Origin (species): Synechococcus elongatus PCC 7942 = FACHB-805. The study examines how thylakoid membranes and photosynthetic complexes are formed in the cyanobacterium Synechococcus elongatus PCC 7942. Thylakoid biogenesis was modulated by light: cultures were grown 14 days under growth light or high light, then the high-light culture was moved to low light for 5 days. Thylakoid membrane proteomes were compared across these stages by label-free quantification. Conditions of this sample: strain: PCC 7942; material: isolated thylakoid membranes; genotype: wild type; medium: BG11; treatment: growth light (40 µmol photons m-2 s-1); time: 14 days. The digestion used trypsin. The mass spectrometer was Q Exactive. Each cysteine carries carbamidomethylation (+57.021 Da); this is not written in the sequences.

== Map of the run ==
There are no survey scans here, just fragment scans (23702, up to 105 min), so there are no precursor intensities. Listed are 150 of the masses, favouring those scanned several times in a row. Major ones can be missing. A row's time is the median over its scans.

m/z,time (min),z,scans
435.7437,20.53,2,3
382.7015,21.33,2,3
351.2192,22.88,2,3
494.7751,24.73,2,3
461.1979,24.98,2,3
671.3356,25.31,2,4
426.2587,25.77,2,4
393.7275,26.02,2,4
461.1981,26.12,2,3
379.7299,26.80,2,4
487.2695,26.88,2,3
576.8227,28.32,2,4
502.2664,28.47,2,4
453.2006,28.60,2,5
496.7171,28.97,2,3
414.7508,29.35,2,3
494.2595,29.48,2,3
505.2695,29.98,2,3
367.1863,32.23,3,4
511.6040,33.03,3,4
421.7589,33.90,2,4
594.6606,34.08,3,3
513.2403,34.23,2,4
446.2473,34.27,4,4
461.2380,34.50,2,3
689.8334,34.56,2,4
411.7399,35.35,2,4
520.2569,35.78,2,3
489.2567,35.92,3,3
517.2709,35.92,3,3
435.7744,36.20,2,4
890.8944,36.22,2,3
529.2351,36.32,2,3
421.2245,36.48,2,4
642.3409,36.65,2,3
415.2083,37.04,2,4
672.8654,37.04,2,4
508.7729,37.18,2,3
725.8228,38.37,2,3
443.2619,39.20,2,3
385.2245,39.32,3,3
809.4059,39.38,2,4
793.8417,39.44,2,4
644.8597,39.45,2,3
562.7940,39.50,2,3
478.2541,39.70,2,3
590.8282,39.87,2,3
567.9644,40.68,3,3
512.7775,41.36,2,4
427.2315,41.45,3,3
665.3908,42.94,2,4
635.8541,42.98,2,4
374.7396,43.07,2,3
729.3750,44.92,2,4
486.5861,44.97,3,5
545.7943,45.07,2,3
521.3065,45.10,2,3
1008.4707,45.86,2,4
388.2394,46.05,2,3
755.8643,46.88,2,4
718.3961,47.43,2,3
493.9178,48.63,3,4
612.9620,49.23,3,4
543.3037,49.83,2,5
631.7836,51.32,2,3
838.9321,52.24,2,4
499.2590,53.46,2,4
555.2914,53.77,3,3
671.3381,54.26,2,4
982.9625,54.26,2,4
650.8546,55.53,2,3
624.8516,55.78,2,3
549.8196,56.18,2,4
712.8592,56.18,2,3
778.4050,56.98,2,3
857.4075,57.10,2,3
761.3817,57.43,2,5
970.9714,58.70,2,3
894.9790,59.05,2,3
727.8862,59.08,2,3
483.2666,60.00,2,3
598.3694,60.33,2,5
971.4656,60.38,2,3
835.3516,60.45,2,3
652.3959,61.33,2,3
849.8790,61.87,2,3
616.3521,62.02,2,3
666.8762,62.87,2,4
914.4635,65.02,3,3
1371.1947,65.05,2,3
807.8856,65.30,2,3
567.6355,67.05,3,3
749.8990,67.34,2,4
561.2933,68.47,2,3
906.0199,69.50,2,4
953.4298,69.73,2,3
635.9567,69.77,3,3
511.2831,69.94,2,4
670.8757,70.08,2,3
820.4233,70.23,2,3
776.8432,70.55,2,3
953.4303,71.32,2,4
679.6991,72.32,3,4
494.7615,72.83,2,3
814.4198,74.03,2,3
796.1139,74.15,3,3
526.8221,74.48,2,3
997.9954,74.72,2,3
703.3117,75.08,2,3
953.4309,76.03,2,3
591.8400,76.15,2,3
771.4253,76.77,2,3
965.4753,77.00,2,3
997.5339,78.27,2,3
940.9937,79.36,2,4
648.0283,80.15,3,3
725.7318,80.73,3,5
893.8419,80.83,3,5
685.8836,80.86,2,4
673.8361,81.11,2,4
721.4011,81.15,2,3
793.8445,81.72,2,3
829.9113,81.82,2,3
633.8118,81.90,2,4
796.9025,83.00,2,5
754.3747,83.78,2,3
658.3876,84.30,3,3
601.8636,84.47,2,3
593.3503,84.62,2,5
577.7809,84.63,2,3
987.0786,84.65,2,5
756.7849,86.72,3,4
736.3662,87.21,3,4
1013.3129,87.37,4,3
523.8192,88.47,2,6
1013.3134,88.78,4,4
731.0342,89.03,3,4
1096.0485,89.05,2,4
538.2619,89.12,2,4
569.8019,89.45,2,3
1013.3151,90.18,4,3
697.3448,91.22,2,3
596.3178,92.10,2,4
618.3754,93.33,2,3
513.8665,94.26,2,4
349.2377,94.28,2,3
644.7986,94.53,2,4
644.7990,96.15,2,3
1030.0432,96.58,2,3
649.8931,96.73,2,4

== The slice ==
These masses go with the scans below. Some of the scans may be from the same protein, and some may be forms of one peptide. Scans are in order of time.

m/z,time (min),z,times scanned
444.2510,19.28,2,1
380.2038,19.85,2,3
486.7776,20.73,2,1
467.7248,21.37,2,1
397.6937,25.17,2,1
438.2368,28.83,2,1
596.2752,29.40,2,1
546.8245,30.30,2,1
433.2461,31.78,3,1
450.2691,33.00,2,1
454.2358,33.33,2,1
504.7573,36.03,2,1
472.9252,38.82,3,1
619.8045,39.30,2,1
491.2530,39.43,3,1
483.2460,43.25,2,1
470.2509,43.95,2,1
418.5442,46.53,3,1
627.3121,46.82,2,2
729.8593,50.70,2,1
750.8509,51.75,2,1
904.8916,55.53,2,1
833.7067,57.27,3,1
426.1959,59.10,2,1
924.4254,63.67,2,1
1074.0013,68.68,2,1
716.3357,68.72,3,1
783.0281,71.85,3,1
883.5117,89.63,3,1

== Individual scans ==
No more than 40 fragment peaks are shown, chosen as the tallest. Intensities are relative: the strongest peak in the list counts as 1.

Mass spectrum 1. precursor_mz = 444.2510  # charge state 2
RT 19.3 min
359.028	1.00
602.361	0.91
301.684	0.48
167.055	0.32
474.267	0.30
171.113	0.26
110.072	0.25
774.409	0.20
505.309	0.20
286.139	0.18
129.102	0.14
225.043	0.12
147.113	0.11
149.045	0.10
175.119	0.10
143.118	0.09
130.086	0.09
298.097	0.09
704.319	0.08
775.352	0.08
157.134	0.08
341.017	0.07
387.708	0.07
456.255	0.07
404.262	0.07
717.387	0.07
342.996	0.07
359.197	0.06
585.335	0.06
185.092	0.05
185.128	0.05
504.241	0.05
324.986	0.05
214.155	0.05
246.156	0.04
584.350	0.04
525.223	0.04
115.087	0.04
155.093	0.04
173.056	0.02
Marked peaks: 129.102 y1-H2O, 130.086 y1-NH3, 143.118 a2, 147.113 y1, 171.113 b2, 173.056 internal GD, 286.139 b3, 301.684 y5^2+, 359.197 y6^2+, 387.708 y7^2+, 404.262 y3, 456.255 internal PTTR, 505.309 y4, 584.350 y5-H2O, 585.335 y5-NH3, 602.361 y5, 717.387 y6, 774.409 y7
Ranked matches:
1) LGDPTTRK 99%
From: Photosystem II CP47 reaction center protein (psbB, P31094)

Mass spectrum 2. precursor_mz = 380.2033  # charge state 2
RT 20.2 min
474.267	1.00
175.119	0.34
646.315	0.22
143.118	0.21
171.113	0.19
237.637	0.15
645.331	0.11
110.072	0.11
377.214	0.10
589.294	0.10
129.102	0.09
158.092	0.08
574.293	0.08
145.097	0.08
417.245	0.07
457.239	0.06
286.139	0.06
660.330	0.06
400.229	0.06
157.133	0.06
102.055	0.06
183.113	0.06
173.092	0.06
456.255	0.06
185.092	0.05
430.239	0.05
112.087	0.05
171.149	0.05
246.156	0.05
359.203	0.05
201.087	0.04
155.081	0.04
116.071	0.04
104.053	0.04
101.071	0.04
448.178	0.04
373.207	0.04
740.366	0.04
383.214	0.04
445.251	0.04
Relative to scan 1, this peptide measures about 128.10 Da lighter. Shared peaks include that scan's b2 and b3. Shifted by that mass, divided by the ion's charge: scan 1's y4 to 377.214 (y3 here), y5 to 474.267 (y4 here), y5^2+ to 237.637 (y4^2+ here), y6 to 589.294 (y5 here), y7 to 646.315 (y6 here).
Marked peaks: 112.087 immonium R-NH3, 143.118 a2, 158.092 y1-NH3, 171.113 b2, 175.119 y1, 237.637 y4^2+, 286.139 b3, 359.203 y3-H2O, 377.214 y3, 456.255 y4-H2O, 457.239 y4-NH3, 474.267 y4, 589.294 y5, 646.315 y6
Ranked matches:
1) LGDPTTR 99%
From: Photosystem II CP47 reaction center protein (psbB, P31094)

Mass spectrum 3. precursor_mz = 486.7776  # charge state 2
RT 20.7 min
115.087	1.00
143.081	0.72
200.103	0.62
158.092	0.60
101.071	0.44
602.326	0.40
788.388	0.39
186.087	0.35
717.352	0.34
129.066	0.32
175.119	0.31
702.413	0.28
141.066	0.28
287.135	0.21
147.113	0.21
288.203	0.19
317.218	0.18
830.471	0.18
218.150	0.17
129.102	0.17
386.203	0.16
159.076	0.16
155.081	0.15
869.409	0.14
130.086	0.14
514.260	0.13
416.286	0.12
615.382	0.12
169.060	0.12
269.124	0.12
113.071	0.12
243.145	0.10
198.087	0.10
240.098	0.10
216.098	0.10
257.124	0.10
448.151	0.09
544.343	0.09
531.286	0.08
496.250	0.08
Marked peaks: 101.071 immonium Q, 115.087 a2, 129.102 y1-H2O, 130.086 y1-NH3, 143.081 b2, 147.113 y1, 198.087 internal GAS-H2O, 200.103 b3, 216.098 internal GAS, 218.150 y2, 269.124 internal SAQ-H2O, 287.135 internal SAQ, 317.218 y3, 386.203 internal SAQV, 416.286 y4, 544.343 y5, 615.382 y6, 702.413 y7, 830.471 y9
Ranked matches:
1) AAGASAQVVAK 99%
From: Large ribosomal subunit protein uL2 (rplB, Q31L10)

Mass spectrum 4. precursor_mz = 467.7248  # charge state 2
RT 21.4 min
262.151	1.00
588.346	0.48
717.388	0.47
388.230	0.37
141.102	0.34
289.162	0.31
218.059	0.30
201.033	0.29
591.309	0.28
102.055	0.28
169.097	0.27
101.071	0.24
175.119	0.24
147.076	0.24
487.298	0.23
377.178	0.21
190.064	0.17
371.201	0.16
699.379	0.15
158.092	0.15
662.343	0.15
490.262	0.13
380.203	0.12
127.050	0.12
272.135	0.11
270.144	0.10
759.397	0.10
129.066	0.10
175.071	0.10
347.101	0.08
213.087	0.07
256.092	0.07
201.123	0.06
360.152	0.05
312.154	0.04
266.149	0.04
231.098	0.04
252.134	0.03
Marked peaks: 102.055 immonium E, 158.092 y1-NH3, 175.119 y1, 190.064 a2, 201.123 internal TV, 213.087 internal ET-H2O, 218.059 b2, 231.098 internal ET, 272.135 y3-NH3, 289.162 y3, 347.101 b3, 371.201 y4-NH3, 388.230 y4, 487.298 y5, 588.346 y6, 699.379 y7-H2O, 717.388 y7
Ranked matches:
1) GCETVVGGR 99%
From: Integral membrane protein-like (SED0021, Q8KPT7)

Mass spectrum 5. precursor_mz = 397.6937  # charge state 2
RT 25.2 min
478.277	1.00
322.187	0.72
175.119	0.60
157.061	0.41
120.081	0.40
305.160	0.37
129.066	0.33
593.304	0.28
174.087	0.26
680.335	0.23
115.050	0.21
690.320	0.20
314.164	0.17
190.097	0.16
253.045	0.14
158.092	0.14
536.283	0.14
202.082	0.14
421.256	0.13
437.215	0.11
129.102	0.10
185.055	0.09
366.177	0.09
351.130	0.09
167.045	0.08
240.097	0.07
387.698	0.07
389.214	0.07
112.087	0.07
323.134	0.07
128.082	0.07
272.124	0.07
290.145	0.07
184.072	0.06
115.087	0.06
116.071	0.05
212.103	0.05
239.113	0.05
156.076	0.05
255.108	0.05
Marked peaks: 112.087 immonium R-NH3, 120.081 immonium F, 158.092 y1-NH3, 174.087 a2, 175.119 y1, 184.072 b2-H2O, 185.055 b2-NH3, 202.082 b2, 272.124 internal DGV, 305.160 y2-NH3, 322.187 y2, 421.256 y3, 478.277 y4, 593.304 y5, 680.335 y6
Ranked matches:
1) NSDGVFR 99%
From: Photosystem II CP47 reaction center protein (psbB, P31094)

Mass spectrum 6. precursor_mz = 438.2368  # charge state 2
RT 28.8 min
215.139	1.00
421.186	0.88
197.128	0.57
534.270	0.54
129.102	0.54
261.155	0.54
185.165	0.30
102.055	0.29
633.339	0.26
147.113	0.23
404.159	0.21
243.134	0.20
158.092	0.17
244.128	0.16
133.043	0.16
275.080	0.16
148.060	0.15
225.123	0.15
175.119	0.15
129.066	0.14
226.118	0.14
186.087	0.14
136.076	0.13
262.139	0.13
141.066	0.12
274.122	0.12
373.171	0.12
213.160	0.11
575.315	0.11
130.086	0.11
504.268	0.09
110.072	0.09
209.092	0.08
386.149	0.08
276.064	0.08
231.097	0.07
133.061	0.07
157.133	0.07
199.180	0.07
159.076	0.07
Marked peaks: 102.055 a1, 129.102 y1-H2O, 130.086 y1-NH3, 133.043 immonium C(cam), 147.113 y1, 185.165 internal LV-CO, 213.160 internal LV, 215.139 a2, 225.123 b2-H2O, 243.134 b2, 244.128 y2-NH3, 261.155 y2, 274.122 internal IC, 275.080 internal CN, 404.159 y3-NH3, 421.186 y3, 534.270 y4, 633.339 y5
Ranked matches:
1) ELVICNK 99%
From: Integral membrane protein-like (SED0021, Q8KPT7)

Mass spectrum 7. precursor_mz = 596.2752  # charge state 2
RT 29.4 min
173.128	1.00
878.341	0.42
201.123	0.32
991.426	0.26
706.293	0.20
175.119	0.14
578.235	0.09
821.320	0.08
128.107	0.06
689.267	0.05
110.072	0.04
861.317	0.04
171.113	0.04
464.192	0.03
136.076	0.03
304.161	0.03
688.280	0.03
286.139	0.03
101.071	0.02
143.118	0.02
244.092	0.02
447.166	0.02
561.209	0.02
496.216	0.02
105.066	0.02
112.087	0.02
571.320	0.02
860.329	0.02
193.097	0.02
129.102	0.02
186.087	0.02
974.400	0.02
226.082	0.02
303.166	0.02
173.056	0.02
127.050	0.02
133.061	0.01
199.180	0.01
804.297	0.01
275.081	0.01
Marked peaks: 101.071 immonium Q, 112.087 immonium R-NH3, 143.118 internal LG-CO, 171.113 internal LG, 173.056 internal GD, 173.128 a2, 175.119 y1, 201.123 b2, 244.092 internal DQ, 275.081 internal NC, 286.139 internal LGD, 304.161 y2, 447.166 y3-NH3, 464.192 y3, 496.216 y8^2+, 561.209 y4-NH3, 578.235 y4, 688.280 y5-H2O, 689.267 y5-NH3, 706.293 y5, 804.297 y6-NH3, 821.320 y6, 860.329 y7-H2O, 861.317 y7-NH3, 878.341 y7, 974.400 y8-NH3, 991.426 y8
Ranked matches:
1) SILGDQNCER 99%
From: Integral membrane protein-like (SED0021, Q8KPT7)

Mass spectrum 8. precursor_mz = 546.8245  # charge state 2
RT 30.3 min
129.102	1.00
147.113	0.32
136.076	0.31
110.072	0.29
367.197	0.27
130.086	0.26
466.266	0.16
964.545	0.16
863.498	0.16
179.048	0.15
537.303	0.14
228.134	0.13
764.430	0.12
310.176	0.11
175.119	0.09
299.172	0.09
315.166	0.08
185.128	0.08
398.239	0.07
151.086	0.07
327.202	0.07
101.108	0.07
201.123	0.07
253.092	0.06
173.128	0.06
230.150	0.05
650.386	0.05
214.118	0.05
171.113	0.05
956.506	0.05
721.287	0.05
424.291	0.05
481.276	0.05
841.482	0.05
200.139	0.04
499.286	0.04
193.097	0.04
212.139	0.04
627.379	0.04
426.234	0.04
Marked peaks: 101.108 a1, 129.102 y1-H2O, 130.086 y1-NH3, 136.076 immonium Y, 147.113 y1, 171.113 internal AV, 173.128 internal TV-CO, 185.128 internal LA, 200.139 internal NL-CO, 201.123 internal TV, 212.139 b2-H2O, 214.118 internal VN, 228.134 internal NL, 230.150 b2, 299.172 internal NLA, 310.176 y2, 315.166 internal TVN, 327.202 internal VNL, 367.197 y3, 398.239 internal VNLA, 426.234 b4-NH3, 466.266 y4, 537.303 y5, 627.379 b6, 650.386 y6, 764.430 y7, 863.498 y8, 964.545 y9
Ranked matches:
1) KTVNLAVGYK 99%
From: Integral membrane protein-like (SED0021, Q8KPT7)

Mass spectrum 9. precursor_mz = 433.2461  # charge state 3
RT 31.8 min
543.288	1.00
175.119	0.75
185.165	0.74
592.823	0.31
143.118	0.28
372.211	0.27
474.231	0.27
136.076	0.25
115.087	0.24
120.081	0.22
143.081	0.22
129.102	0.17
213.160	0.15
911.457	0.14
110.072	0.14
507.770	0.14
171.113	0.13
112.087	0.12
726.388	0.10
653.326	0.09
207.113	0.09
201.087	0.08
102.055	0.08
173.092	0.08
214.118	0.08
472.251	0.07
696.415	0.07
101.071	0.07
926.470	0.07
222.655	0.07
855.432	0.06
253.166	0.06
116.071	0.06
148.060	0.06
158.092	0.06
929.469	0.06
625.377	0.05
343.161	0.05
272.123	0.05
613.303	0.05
Marked peaks: 102.055 immonium E, 112.087 immonium R-NH3, 115.087 internal AA-CO, 143.081 internal AA, 143.118 internal VA-CO, 158.092 y1-NH3, 171.113 internal VA, 173.092 internal AE-CO, 175.119 y1, 185.165 a2, 201.087 internal AE, 213.160 b2, 214.118 internal AAA, 272.123 internal AAE, 343.161 internal AAAE, 372.211 y6^2+, 472.251 y8^2+, 474.231 y4, 507.770 y9^2+, 543.288 y10^2+, 592.823 y11^2+, 613.303 y5-NH3, 726.388 y6-NH3, 855.432 y7-NH3, 926.470 y8-NH3
Ranked matches:
1) IVAAAELRPSDR 99%
From: Ribosomal RNA small subunit methyltransferase A (rsmA, Q31RH6)

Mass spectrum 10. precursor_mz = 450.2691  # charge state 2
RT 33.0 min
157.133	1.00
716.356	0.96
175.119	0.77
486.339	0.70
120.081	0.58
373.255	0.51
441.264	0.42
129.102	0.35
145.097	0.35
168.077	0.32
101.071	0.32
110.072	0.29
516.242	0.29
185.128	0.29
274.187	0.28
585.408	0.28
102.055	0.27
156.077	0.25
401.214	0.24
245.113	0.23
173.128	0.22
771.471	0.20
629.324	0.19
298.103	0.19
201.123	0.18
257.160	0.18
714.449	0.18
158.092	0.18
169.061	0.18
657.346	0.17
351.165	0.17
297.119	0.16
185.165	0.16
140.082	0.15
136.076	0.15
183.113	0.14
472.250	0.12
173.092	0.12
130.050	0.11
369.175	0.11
Marked peaks: 101.071 a1, 102.055 immonium E, 158.092 a2, 168.077 b2-H2O, 169.061 b2-NH3, 175.119 y1, 257.160 y2-NH3, 274.187 y2, 297.119 b3-H2O, 298.103 b3-NH3, 373.255 y3, 441.264 p-H2O^2+, 486.339 y4, 585.408 y5, 714.449 y6, 771.471 y7
Ranked matches:
1) QGEVLVVR 99%
From: Uncharacterized protein (Synpcc7942_2281, Q31KV8)

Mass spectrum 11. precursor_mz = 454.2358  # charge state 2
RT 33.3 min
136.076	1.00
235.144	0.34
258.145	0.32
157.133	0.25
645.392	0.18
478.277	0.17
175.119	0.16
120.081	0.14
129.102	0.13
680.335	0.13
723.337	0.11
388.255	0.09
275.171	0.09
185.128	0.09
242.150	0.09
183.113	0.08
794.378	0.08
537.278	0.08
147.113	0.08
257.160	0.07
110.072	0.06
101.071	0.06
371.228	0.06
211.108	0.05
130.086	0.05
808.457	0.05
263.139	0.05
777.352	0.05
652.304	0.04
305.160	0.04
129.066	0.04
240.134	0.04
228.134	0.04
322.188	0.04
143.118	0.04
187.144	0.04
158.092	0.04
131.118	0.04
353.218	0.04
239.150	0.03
Compared with scan 5, this peptide measures about 113.08 Da heavier. Recurring here: scan 5's y1, y2, y4 and y6.
Marked peaks: 120.081 immonium F, 158.092 y1-NH3, 175.119 y1, 211.108 b2-NH3, 228.134 b2, 305.160 y2-NH3, 322.188 y2, 478.277 y4, 680.335 y6, 777.352 y7-NH3, 794.378 y7
Ranked matches:
1) LNSDGVFR 99%
From: Photosystem II CP47 reaction center protein (psbB, P31094)

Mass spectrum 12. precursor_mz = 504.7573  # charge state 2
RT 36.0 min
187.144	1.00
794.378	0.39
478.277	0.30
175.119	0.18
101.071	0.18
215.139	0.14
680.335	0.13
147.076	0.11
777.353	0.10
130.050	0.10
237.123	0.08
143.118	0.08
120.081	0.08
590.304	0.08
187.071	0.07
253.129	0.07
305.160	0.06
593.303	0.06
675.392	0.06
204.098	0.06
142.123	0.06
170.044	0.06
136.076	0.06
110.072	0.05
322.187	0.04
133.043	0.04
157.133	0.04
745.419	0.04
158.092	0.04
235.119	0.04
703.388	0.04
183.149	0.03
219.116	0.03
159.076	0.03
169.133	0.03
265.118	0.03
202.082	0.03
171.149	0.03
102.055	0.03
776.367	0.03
Against scan 11, this peptide measures about 101.04 Da heavier. The peaks in common include scan 11's y1, y2, y4, y6 and y7.
Marked peaks: 120.081 immonium F, 158.092 y1-NH3, 175.119 y1, 187.144 a2, 202.082 internal NS, 215.139 b2, 305.160 y2-NH3, 322.187 y2, 478.277 y4, 593.303 y5, 680.335 y6, 776.367 y7-H2O, 777.353 y7-NH3, 794.378 y7
Ranked matches:
1) TLNSDGVFR 99%
From: Photosystem II CP47 reaction center protein (psbB, P31094)

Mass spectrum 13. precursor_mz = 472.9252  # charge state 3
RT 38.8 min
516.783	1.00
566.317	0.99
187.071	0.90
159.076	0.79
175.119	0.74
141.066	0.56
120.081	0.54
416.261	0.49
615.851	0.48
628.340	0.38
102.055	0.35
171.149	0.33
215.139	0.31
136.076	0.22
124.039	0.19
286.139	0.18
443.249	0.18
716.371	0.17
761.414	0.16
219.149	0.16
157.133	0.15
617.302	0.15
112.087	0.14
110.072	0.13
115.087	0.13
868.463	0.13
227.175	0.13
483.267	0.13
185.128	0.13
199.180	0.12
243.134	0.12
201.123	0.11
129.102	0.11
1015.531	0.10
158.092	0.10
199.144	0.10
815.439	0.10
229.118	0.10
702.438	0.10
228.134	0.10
Marked peaks: 102.055 immonium E, 112.087 immonium R-NH3, 120.081 immonium F, 158.092 y1-NH3, 159.076 a2, 171.149 internal VV-CO, 175.119 y1, 187.071 b2, 199.144 internal VV, 201.123 internal EV-CO, 229.118 internal EV, 286.139 b3, 416.261 y3, 443.249 y7^2+, 516.783 y8^2+, 566.317 y9^2+, 615.851 y10^2+, 628.340 y5, 868.463 b8-H2O, 1015.531 y8-NH3
Ranked matches:
1) GEVVFTRPDLQR 99%
From: Uncharacterized protein (Synpcc7942_2281, Q31KV8)

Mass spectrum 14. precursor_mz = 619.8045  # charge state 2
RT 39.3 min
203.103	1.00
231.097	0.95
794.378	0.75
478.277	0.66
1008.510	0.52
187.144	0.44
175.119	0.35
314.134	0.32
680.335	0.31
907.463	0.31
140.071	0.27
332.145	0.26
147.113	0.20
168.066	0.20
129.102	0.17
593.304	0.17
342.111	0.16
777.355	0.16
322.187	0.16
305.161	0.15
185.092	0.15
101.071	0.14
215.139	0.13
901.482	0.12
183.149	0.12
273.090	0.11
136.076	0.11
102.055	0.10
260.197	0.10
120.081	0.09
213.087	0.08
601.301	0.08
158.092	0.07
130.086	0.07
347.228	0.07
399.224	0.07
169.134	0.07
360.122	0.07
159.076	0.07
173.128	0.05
Against scan 12, this peptide measures about 230.09 Da heavier. Shared peaks include scan 12's y1, y2, y4, y5, y6 and y7.
Marked peaks: 102.055 immonium E, 120.081 immonium F, 158.092 y1-NH3, 175.119 y1, 187.144 internal TL-CO, 203.103 a2, 213.087 b2-H2O, 215.139 internal TL, 231.097 b2, 305.161 y2-NH3, 314.134 b3-H2O, 322.187 y2, 332.145 b3, 478.277 y4, 593.304 y5, 680.335 y6, 777.355 y7-NH3, 794.378 y7, 907.463 y8, 1008.510 y9
Ranked matches:
1) TETLNSDGVFR 99%
From: Photosystem II CP47 reaction center protein (psbB, P31094)

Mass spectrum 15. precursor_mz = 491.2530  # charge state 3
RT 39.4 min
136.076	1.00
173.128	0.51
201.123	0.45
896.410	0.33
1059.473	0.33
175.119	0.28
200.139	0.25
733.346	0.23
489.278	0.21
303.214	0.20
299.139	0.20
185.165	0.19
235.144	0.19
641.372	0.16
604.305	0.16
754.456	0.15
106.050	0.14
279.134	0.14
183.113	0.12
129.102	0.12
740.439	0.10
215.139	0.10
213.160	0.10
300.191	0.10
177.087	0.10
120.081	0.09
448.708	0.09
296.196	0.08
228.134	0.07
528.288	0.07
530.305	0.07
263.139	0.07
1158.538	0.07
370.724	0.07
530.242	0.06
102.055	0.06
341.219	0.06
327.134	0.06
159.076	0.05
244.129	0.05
Marked peaks: 102.055 immonium E, 136.076 immonium Y, 173.128 a2, 175.119 y1, 183.113 b2-H2O, 185.165 internal LV-CO, 201.123 b2, 213.160 internal LV, 235.144 internal VY-CO, 263.139 internal VY, 296.196 b3-H2O, 299.139 internal YY-CO, 300.191 internal SLV, 303.214 y2, 327.134 internal YY, 448.708 y7^2+, 489.278 y4, 530.242 y8^2+, 604.305 y5, 733.346 y6, 896.410 y7, 1059.473 y8, 1158.538 y9
Ranked matches:
1) ISLVYYEDGEKR 99%
From: Large ribosomal subunit protein uL2 (rplB, Q31L10)

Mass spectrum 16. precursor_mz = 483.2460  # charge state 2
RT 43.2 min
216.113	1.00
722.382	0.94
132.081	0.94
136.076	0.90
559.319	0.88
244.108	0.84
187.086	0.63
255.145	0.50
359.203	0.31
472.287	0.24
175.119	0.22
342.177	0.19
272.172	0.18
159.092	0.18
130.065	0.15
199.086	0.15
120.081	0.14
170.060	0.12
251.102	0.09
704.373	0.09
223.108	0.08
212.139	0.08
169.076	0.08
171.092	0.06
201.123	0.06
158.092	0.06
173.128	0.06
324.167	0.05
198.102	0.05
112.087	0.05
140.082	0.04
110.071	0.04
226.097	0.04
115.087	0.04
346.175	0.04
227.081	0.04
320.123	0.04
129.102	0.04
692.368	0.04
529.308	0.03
Marked peaks: 112.087 immonium R-NH3, 136.076 immonium Y, 158.092 y1-NH3, 159.092 immonium W, 173.128 internal SI-CO, 175.119 y1, 201.123 internal SI, 216.113 a2, 223.108 internal YS-CO, 226.097 b2-H2O, 244.108 b2, 251.102 internal YS, 255.145 y2-NH3, 272.172 y2, 342.177 y3-NH3, 359.203 y3, 472.287 y4, 559.319 y5, 704.373 y6-H2O, 722.382 y6
Ranked matches:
1) GWYSISPR 99%
From: Integral membrane protein-like (SED0021, Q8KPT7)

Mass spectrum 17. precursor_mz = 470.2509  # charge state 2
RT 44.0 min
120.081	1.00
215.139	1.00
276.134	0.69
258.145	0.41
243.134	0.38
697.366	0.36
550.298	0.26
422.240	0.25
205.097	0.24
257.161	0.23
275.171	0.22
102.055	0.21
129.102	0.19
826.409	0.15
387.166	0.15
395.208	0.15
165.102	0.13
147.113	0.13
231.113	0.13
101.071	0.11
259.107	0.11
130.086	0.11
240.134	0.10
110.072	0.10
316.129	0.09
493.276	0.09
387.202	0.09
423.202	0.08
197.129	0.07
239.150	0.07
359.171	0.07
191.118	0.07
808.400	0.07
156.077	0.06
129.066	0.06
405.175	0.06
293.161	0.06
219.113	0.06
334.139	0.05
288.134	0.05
Marked peaks: 101.071 immonium Q, 102.055 immonium E, 120.081 immonium F, 129.066 internal GA, 129.102 y1-H2O, 130.086 y1-NH3, 147.113 y1, 191.118 internal AF-CO, 205.097 internal FG, 215.139 a2, 219.113 internal AF, 243.134 b2, 257.161 y2-H2O, 258.145 y2-NH3, 275.171 y2, 276.134 internal FQ, 316.129 internal EFG-H2O, 334.139 internal EFG, 405.175 internal EFGA, 422.240 y3, 423.202 internal FGAF, 493.276 y4, 550.298 y5, 697.366 y6, 808.400 y7-H2O, 826.409 y7
Ranked matches:
1) IEFGAFQK 99%
From: Photosystem II CP47 reaction center protein (psbB, P31094)

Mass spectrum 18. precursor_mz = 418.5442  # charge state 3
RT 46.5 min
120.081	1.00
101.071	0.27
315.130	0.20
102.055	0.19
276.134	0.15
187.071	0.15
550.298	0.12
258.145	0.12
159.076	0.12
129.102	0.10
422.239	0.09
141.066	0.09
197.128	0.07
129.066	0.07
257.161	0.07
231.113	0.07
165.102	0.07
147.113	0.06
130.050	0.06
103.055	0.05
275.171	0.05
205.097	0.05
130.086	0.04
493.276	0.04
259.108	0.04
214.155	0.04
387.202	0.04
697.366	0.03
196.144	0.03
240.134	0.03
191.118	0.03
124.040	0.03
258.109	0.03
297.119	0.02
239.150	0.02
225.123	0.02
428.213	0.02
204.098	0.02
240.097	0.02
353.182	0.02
Against scan 17, the neutral mass is about 314.12 Da heavier. Shared peaks include scan 17's y1, y2, y3, y4, y5 and y6.
Marked peaks: 101.071 immonium Q, 102.055 immonium E, 120.081 immonium F, 129.066 internal GA, 129.102 y1-H2O, 130.086 y1-NH3, 147.113 y1, 159.076 a2, 187.071 b2, 205.097 internal FG, 240.097 internal EQ-H2O, 257.161 y2-H2O, 258.109 internal EQ, 258.145 y2-NH3, 275.171 y2, 276.134 internal FQ, 297.119 b3-H2O, 315.130 b3, 422.239 y3, 428.213 b4, 493.276 y4, 550.298 y5, 697.366 y6
Ranked matches:
1) GEQIEFGAFQK 99%
From: Photosystem II CP47 reaction center protein (psbB, P31094)

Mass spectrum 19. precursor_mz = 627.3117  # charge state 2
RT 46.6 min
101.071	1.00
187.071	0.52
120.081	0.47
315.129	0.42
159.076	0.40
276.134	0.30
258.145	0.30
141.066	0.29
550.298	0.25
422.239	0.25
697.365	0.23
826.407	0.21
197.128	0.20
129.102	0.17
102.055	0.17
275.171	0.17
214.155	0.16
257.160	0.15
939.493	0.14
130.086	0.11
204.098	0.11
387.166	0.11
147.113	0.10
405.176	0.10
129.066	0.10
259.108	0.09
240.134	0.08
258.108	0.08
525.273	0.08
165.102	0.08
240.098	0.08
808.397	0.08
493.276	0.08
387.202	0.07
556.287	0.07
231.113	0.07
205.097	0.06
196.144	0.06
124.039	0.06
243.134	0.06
The same neutral mass as scan 18, in a different charge state and at about the same time. Recurring here: scan 18's b2, b3, y1, y2, y3, y4, y5 and y6.
Marked peaks: 101.071 immonium Q, 102.055 immonium E, 120.081 immonium F, 129.066 internal GA, 129.102 y1-H2O, 130.086 y1-NH3, 147.113 y1, 159.076 a2, 187.071 b2, 205.097 internal FG, 240.098 internal EQ-H2O, 243.134 internal IE, 257.160 y2-H2O, 258.108 internal EQ, 258.145 y2-NH3, 275.171 y2, 276.134 internal FQ, 315.129 b3, 405.176 internal EFGA, 422.239 y3, 493.276 y4, 525.273 y9-H2O^2+, 550.298 y5, 697.365 y6, 808.397 y7-H2O, 826.407 y7, 939.493 y8
Ranked matches:
1) GEQIEFGAFQK 99%
From: Photosystem II CP47 reaction center protein (psbB, P31094)

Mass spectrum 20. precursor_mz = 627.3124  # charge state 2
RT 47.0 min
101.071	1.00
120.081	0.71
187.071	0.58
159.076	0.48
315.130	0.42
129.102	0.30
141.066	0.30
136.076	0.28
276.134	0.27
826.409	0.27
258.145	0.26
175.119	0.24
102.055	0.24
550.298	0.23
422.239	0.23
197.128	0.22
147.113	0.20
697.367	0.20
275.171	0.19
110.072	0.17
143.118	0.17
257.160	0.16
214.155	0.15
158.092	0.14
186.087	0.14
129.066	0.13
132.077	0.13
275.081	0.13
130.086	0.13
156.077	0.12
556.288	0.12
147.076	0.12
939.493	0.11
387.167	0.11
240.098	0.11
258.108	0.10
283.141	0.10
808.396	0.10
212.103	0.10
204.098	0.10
The same neutral mass as scan 18, in a different charge state and at about the same time. The peaks in common include that scan's b2, b3, y1, y2, y3, y5 and y6.
Marked peaks: 101.071 immonium Q, 102.055 immonium E, 120.081 immonium F, 129.066 internal GA, 129.102 y1-H2O, 130.086 y1-NH3, 147.113 y1, 159.076 a2, 187.071 b2, 240.098 internal EQ-H2O, 257.160 y2-H2O, 258.108 internal EQ, 258.145 y2-NH3, 275.171 y2, 276.134 internal FQ, 315.130 b3, 422.239 y3, 550.298 y5, 697.367 y6, 808.396 y7-H2O, 826.409 y7, 939.493 y8
Ranked matches:
1) GEQIEFGAFQK 99%
From: Photosystem II CP47 reaction center protein (psbB, P31094)

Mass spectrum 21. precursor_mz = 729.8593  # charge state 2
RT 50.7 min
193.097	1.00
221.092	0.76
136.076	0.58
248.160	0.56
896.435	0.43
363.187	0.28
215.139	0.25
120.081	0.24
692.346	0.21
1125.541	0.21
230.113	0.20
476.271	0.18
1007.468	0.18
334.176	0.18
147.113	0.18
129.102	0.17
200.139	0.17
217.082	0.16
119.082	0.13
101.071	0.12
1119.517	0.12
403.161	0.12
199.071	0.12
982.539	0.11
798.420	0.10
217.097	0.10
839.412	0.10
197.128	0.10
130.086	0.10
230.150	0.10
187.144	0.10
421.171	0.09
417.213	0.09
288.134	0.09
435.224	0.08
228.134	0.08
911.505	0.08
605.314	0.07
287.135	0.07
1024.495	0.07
Marked peaks: 101.071 immonium Q, 120.081 immonium F, 129.102 y1-H2O, 130.086 y1-NH3, 136.076 immonium Y, 147.113 y1, 187.144 internal LT-CO, 193.097 a2, 197.128 internal LT-H2O, 199.071 internal SE-H2O, 215.139 internal LT, 217.082 internal SE, 221.092 b2, 230.113 internal TQ, 230.150 y2-H2O, 248.160 y2, 287.135 internal TQG, 334.176 b3, 363.187 y3, 417.213 b4-H2O, 421.171 internal GFSE, 435.224 b4, 476.271 y4, 605.314 y5, 692.346 y6, 839.412 y7, 896.435 y8, 1007.468 y9-NH3, 1024.495 y9, 1125.541 y10
Ranked matches:
1) GYLTQGFSEIDTK 99%
From: Integral membrane protein-like (SED0021, Q8KPT7)

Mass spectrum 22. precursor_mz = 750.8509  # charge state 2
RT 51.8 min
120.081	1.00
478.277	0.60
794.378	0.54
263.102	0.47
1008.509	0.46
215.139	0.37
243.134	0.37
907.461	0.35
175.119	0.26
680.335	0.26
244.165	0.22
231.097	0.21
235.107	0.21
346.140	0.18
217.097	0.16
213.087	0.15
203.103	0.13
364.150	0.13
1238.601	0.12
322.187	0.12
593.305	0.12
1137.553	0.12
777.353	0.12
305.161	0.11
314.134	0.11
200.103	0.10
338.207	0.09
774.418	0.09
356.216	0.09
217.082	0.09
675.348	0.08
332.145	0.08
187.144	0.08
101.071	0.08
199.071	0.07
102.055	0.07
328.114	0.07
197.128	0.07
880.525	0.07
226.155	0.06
Compared with scan 14, the neutral mass is about 262.09 Da heavier. Shared peaks include that scan's y1, y2, y4, y5, y6, y7, y8 and y9.
Marked peaks: 102.055 immonium E, 120.081 immonium F, 175.119 y1, 187.144 internal TL-CO, 197.128 internal TL-H2O, 199.071 internal DT-H2O, 203.103 internal TE-CO, 213.087 internal TE-H2O, 215.139 internal TL, 217.082 internal DT, 231.097 internal TE, 235.107 a2, 263.102 b2, 305.161 y2-NH3, 314.134 internal TET-H2O, 322.187 y2, 332.145 internal TET, 346.140 b3-H2O, 364.150 b3, 478.277 y4, 593.305 y5, 680.335 y6, 777.353 y7-NH3, 794.378 y7, 907.461 y8, 1008.509 y9, 1137.553 y10, 1238.601 y11
Ranked matches:
1) FDTETLNSDGVFR 99%
From: Photosystem II CP47 reaction center protein (psbB, P31094)

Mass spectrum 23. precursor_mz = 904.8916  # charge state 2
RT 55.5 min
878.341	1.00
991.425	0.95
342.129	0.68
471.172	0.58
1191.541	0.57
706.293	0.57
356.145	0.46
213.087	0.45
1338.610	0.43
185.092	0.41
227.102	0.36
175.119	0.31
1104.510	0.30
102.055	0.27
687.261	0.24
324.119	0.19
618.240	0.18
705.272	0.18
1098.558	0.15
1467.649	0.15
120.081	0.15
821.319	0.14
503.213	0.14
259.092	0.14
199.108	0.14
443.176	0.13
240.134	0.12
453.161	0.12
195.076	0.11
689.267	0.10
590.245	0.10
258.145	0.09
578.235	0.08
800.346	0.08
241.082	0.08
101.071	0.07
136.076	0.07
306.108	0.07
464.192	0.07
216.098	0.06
Relative to scan 7, this peptide measures about 617.23 Da heavier. The peaks in common include that scan's y1, y3, y4, y5, y6, y7 and y8.
Marked peaks: 101.071 immonium Q, 102.055 immonium E, 120.081 immonium F, 175.119 y1, 185.092 a2, 195.076 b2-H2O, 199.108 internal PE-CO, 213.087 b2, 227.102 internal PE, 241.082 internal EE-H2O, 259.092 internal EE, 324.119 b3-H2O, 342.129 b3, 356.145 internal PEE, 443.176 a4, 453.161 b4-H2O, 464.192 y3, 471.172 b4, 503.213 internal PEEF, 578.235 y4, 590.245 a5, 618.240 b5, 687.261 b6-H2O, 689.267 y5-NH3, 705.272 b6, 706.293 y5, 800.346 b7-H2O, 821.319 y6, 878.341 y7, 991.425 y8, 1104.510 y9, 1191.541 y10, 1338.610 y11, 1467.649 y12
Ranked matches:
1) DPEEFSILGDQNCER 99%
From: Integral membrane protein-like (SED0021, Q8KPT7)

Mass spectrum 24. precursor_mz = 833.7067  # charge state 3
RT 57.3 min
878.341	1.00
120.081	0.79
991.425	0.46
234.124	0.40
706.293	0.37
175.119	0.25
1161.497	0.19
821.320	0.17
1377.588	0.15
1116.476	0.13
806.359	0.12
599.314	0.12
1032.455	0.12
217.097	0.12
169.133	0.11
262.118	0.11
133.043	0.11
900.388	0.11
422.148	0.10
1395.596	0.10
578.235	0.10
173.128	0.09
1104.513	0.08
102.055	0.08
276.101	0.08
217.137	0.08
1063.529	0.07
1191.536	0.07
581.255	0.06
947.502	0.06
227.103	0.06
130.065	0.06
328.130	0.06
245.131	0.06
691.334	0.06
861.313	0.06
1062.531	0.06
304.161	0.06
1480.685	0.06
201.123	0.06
Compared with scan 23, the neutral mass is about 690.33 Da heavier. The peaks in common include scan 23's y1, y4, y5, y6, y7, y8, y9 and y10. Shifted by that mass: that scan's b3 to 1032.455 (b8 here), b4 to 1161.497 (b9 here), b6 to 1395.596 (b11 here).
Marked peaks: 102.055 immonium E, 120.081 immonium F, 133.043 immonium C(cam), 173.128 internal SI-CO, 175.119 y1, 201.123 internal SI, 227.103 internal PE, 234.124 a2, 262.118 b2, 304.161 y2, 422.148 b3, 578.235 y4, 581.255 b9^2+, 691.334 b5, 706.293 y5, 806.359 b6, 821.320 y6, 861.313 y7-NH3, 878.341 y7, 991.425 y8, 1032.455 b8, 1104.513 y9, 1161.497 b9, 1191.536 y10, 1377.588 b11-H2O, 1395.596 b11
Ranked matches:
1) NFCIRDPEEFSILGDQNCER 99%
From: Integral membrane protein-like (SED0021, Q8KPT7)

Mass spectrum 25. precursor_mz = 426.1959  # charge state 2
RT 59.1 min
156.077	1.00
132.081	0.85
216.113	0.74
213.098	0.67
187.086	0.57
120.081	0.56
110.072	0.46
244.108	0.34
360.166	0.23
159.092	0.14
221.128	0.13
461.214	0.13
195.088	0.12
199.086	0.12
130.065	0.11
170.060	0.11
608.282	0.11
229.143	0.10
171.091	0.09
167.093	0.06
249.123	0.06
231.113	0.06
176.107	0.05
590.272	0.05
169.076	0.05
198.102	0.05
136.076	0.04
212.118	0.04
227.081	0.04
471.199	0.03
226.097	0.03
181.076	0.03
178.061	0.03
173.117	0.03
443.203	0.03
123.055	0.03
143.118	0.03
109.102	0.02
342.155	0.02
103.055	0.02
Marked peaks: 110.072 immonium H, 120.081 immonium F, 156.077 y1, 159.092 immonium W, 195.088 y2-H2O, 213.098 y2, 216.113 a2, 221.128 internal FT-CO, 226.097 b2-H2O, 231.113 y4^2+, 244.108 b2, 249.123 internal FT, 342.155 y3-H2O, 360.166 y3, 443.203 y4-H2O, 461.214 y4, 590.272 y5-H2O, 608.282 y5
Ranked matches:
1) GWFTFGH 99%
From: Photosystem II CP47 reaction center protein (psbB, P31094)

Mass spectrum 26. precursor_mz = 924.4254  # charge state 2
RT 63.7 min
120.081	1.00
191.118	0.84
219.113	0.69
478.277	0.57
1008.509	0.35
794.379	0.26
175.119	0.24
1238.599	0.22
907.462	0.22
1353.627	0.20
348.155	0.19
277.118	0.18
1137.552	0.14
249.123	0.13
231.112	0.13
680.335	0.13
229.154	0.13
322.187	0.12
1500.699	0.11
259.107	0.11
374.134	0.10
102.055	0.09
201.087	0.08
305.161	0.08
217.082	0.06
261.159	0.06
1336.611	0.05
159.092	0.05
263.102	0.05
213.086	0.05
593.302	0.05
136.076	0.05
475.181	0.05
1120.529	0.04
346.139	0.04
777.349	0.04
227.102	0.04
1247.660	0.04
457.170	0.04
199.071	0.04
Relative to scan 22, the neutral mass is about 347.15 Da heavier. Shared peaks include that scan's y4, y5, y6, y7, y8, y9, y10 and y11.
Marked peaks: 102.055 immonium E, 120.081 immonium F, 175.119 y1, 191.118 a2, 199.071 internal DT-H2O, 217.082 internal DT, 219.113 b2, 249.123 internal FE-CO, 259.107 internal FE-H2O, 263.102 internal FD, 277.118 internal FE, 305.161 y2-NH3, 322.187 y2, 348.155 b3, 478.277 y4, 593.302 y5, 680.335 y6, 777.349 y7-NH3, 794.379 y7, 907.462 y8, 1008.509 y9, 1120.529 y10-NH3, 1137.552 y10, 1238.599 y11, 1336.611 y12-NH3, 1353.627 y12, 1500.699 y13
Ranked matches:
1) AFEFDTETLNSDGVFR 99%
From: Photosystem II CP47 reaction center protein (psbB, P31094)

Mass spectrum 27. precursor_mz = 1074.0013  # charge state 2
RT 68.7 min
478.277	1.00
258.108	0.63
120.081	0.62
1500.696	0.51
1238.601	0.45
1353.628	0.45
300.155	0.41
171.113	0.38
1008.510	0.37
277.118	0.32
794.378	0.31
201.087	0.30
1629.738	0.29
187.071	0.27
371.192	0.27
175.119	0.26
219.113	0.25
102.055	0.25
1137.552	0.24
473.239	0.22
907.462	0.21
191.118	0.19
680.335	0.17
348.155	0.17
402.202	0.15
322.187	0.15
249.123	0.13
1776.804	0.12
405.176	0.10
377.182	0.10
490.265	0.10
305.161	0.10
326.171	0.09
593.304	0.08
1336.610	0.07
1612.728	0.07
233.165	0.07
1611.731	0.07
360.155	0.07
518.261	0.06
Against scan 26, this peptide measures about 299.15 Da heavier. Recurring here: that scan's y4, y5, y6, y8, y9, y10, y11 and y13. Moved by the same mass: scan 26's b2 to 518.261 (b5 here).
Marked peaks: 102.055 immonium E, 120.081 immonium F, 171.113 b2, 175.119 y1, 187.071 internal GE, 191.118 internal AF-CO, 201.087 internal EA, 219.113 internal AF, 249.123 internal FE-CO, 258.108 internal GEA, 277.118 internal FE, 300.155 b3, 305.161 y2-NH3, 322.187 y2, 348.155 internal EAF, 371.192 b4, 405.176 internal GEAF, 478.277 y4, 490.265 a5, 518.261 b5, 593.304 y5, 680.335 y6, 794.378 b7, 907.462 y8, 1008.510 y9, 1137.552 y10, 1238.601 y11, 1336.610 y12-NH3, 1353.628 b12, 1500.696 y13, 1611.731 y14-H2O, 1612.728 y14-H2O isotope, 1629.738 y14, 1776.804 y15
Ranked matches:
1) LGEAFEFDTETLNSDGVFR 99%
From: Photosystem II CP47 reaction center protein (psbB, P31094)

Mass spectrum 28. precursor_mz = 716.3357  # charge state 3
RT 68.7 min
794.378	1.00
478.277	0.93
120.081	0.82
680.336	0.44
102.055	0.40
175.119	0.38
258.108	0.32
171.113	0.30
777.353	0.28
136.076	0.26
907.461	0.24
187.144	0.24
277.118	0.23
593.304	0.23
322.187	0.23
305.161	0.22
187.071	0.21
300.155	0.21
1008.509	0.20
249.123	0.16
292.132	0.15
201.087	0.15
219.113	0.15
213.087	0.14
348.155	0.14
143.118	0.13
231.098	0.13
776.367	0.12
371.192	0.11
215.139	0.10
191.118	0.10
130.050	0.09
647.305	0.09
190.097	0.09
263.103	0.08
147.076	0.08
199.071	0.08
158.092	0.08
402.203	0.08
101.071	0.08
The same neutral mass as scan 27, at another charge and at about the same time. Shared peaks include scan 27's b7, y1, y2, y4, y5, y6, y8 and y9.
Marked peaks: 102.055 immonium E, 120.081 immonium F, 143.118 a2, 158.092 y1-NH3, 171.113 b2, 175.119 y1, 187.071 internal GE, 187.144 internal TL-CO, 191.118 internal AF-CO, 201.087 internal EA, 213.087 internal TE-H2O, 215.139 internal TL, 219.113 internal AF, 231.098 internal TE, 249.123 internal FE-CO, 258.108 internal GEA, 263.103 internal FD, 277.118 internal FE, 300.155 b3, 305.161 y2-NH3, 322.187 y2, 348.155 internal EAF, 371.192 b4, 478.277 y4, 593.304 y5, 647.305 b6, 680.336 y6, 776.367 b7-H2O, 777.353 y7-NH3, 794.378 b7, 907.461 y8, 1008.509 y9
Ranked matches:
1) LGEAFEFDTETLNSDGVFR 99%
From: Photosystem II CP47 reaction center protein (psbB, P31094)

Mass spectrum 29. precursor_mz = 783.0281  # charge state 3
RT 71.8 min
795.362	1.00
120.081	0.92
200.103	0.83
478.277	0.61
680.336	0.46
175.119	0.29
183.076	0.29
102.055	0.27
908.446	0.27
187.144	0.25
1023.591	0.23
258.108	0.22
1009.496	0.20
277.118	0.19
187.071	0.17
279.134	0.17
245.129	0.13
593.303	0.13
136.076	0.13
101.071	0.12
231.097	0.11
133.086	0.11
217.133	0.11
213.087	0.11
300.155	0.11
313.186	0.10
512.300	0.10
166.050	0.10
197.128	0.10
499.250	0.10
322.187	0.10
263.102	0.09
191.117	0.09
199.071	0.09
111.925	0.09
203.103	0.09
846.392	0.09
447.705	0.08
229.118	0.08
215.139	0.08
Against scan 27, this peptide measures about 200.07 Da heavier. Recurring here: that scan's y1, y2, y4, y5 and y6.
Marked peaks: 101.071 immonium Q, 102.055 immonium E, 120.081 immonium F, 175.119 y1, 183.076 b2-NH3, 187.071 internal GE, 187.144 internal TL-CO, 197.128 internal TL-H2O, 200.103 b2, 203.103 internal TE-CO, 213.087 internal TE-H2O, 215.139 internal TL, 229.118 internal LN[+0.9840], 231.097 internal TE, 258.108 internal GEA, 263.102 internal FD, 277.118 internal FE, 300.155 internal LGE, 313.186 b3, 322.187 y2, 478.277 y4, 499.250 b5, 593.303 y5, 680.336 y6, 795.362 y7, 846.392 b8, 908.446 y8, 1009.496 y9
Ranked matches:
1) AQLGEAFEFDTETLN[+0.9840]SDGVFR 99%
From: Photosystem II CP47 reaction center protein (psbB, P31094)

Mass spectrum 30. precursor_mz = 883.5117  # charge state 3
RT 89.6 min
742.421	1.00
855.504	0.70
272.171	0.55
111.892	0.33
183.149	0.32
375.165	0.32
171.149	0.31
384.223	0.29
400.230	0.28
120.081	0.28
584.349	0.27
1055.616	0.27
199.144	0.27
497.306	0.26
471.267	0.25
Marked peaks: 171.149 a2, 199.144 b2, 272.171 y2, 375.165 internal PYN, 384.223 b4, 400.230 y3, 471.267 y4, 497.306 b5, 584.349 y5, 742.421 y7, 855.504 y8, 1055.616 y10
Ranked matches:
1) VVANIPYNITGPILQSLLGTIAQPR 90%
From: Ribosomal RNA small subunit methyltransferase A (rsmA, Q31RH6)

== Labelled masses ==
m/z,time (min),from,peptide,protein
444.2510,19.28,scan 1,LGDPTTRK,psbB
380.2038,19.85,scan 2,LGDPTTR,psbB
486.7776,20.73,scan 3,AAGASAQVVAK,rplB
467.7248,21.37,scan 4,GCETVVGGR,Integral membrane protein-like (Q8KPT7)
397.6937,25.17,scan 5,NSDGVFR,psbB
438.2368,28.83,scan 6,ELVICNK,Integral membrane protein-like (Q8KPT7)
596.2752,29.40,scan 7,SILGDQNCER,Integral membrane protein-like (Q8KPT7)
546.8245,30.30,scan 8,KTVNLAVGYK,Integral membrane protein-like (Q8KPT7)
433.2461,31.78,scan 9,IVAAAELRPSDR,rsmA
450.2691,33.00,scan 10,QGEVLVVR,Uncharacterized protein (Q31KV8)
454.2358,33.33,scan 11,LNSDGVFR,psbB
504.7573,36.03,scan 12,TLNSDGVFR,psbB
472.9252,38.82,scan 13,GEVVFTRPDLQR,Uncharacterized protein (Q31KV8)
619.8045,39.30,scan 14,TETLNSDGVFR,psbB
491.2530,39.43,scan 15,ISLVYYEDGEKR,rplB
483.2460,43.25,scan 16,GWYSISPR,Integral membrane protein-like (Q8KPT7)
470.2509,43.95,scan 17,IEFGAFQK,psbB
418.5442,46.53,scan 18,GEQIEFGAFQK,psbB
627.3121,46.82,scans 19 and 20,GEQIEFGAFQK,psbB
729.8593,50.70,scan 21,GYLTQGFSEIDTK,Integral membrane protein-like (Q8KPT7)
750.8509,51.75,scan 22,FDTETLNSDGVFR,psbB
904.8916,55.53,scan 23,DPEEFSILGDQNCER,Integral membrane protein-like (Q8KPT7)
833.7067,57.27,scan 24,NFCIRDPEEFSILGDQNCER,Integral membrane protein-like (Q8KPT7)
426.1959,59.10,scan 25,GWFTFGH,psbB
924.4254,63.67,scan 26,AFEFDTETLNSDGVFR,psbB
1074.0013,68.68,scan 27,LGEAFEFDTETLNSDGVFR,psbB
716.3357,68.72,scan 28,LGEAFEFDTETLNSDGVFR,psbB
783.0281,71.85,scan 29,AQLGEAFEFDTETLN[+0.9840]SDGVFR,psbB
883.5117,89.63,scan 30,VVANIPYNITGPILQSLLGTIAQPR,rsmA

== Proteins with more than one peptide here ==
- Scans 1, 2, 5, 11, 12, 14, 17, 18, 19, 20, 22, 25, 26, 27, 28 and 29: 13 peptides of Photosystem II CP47 reaction center protein (psbB, P31094). These scans cover residues 424-444, 449-455 and 487-505 of its 508 residues.
- Scans 3 and 15: 2 peptides of Large ribosomal subunit protein uL2 (rplB, Q31L10). These scans cover residues 91-102 and 157-167 of its 287 residues.
- Scans 4, 6, 7, 8, 16, 21, 23 and 24: 8 peptides of Integral membrane protein-like (SED0021, Q8KPT7). These scans cover residues 35-41, 44-53, 62-78, 102-121 and 123-135 of its 146 residues.
- Scans 9 and 30: 2 peptides of Ribosomal RNA small subunit methyltransferase A (rsmA, Q31RH6). These scans cover residues 21-32 and 105-129 of its 279 residues.
- Scans 10 and 13: 2 peptides of Uncharacterized protein (Synpcc7942_2281, Q31KV8). These scans cover residues 170-181 and 225-232 of its 318 residues.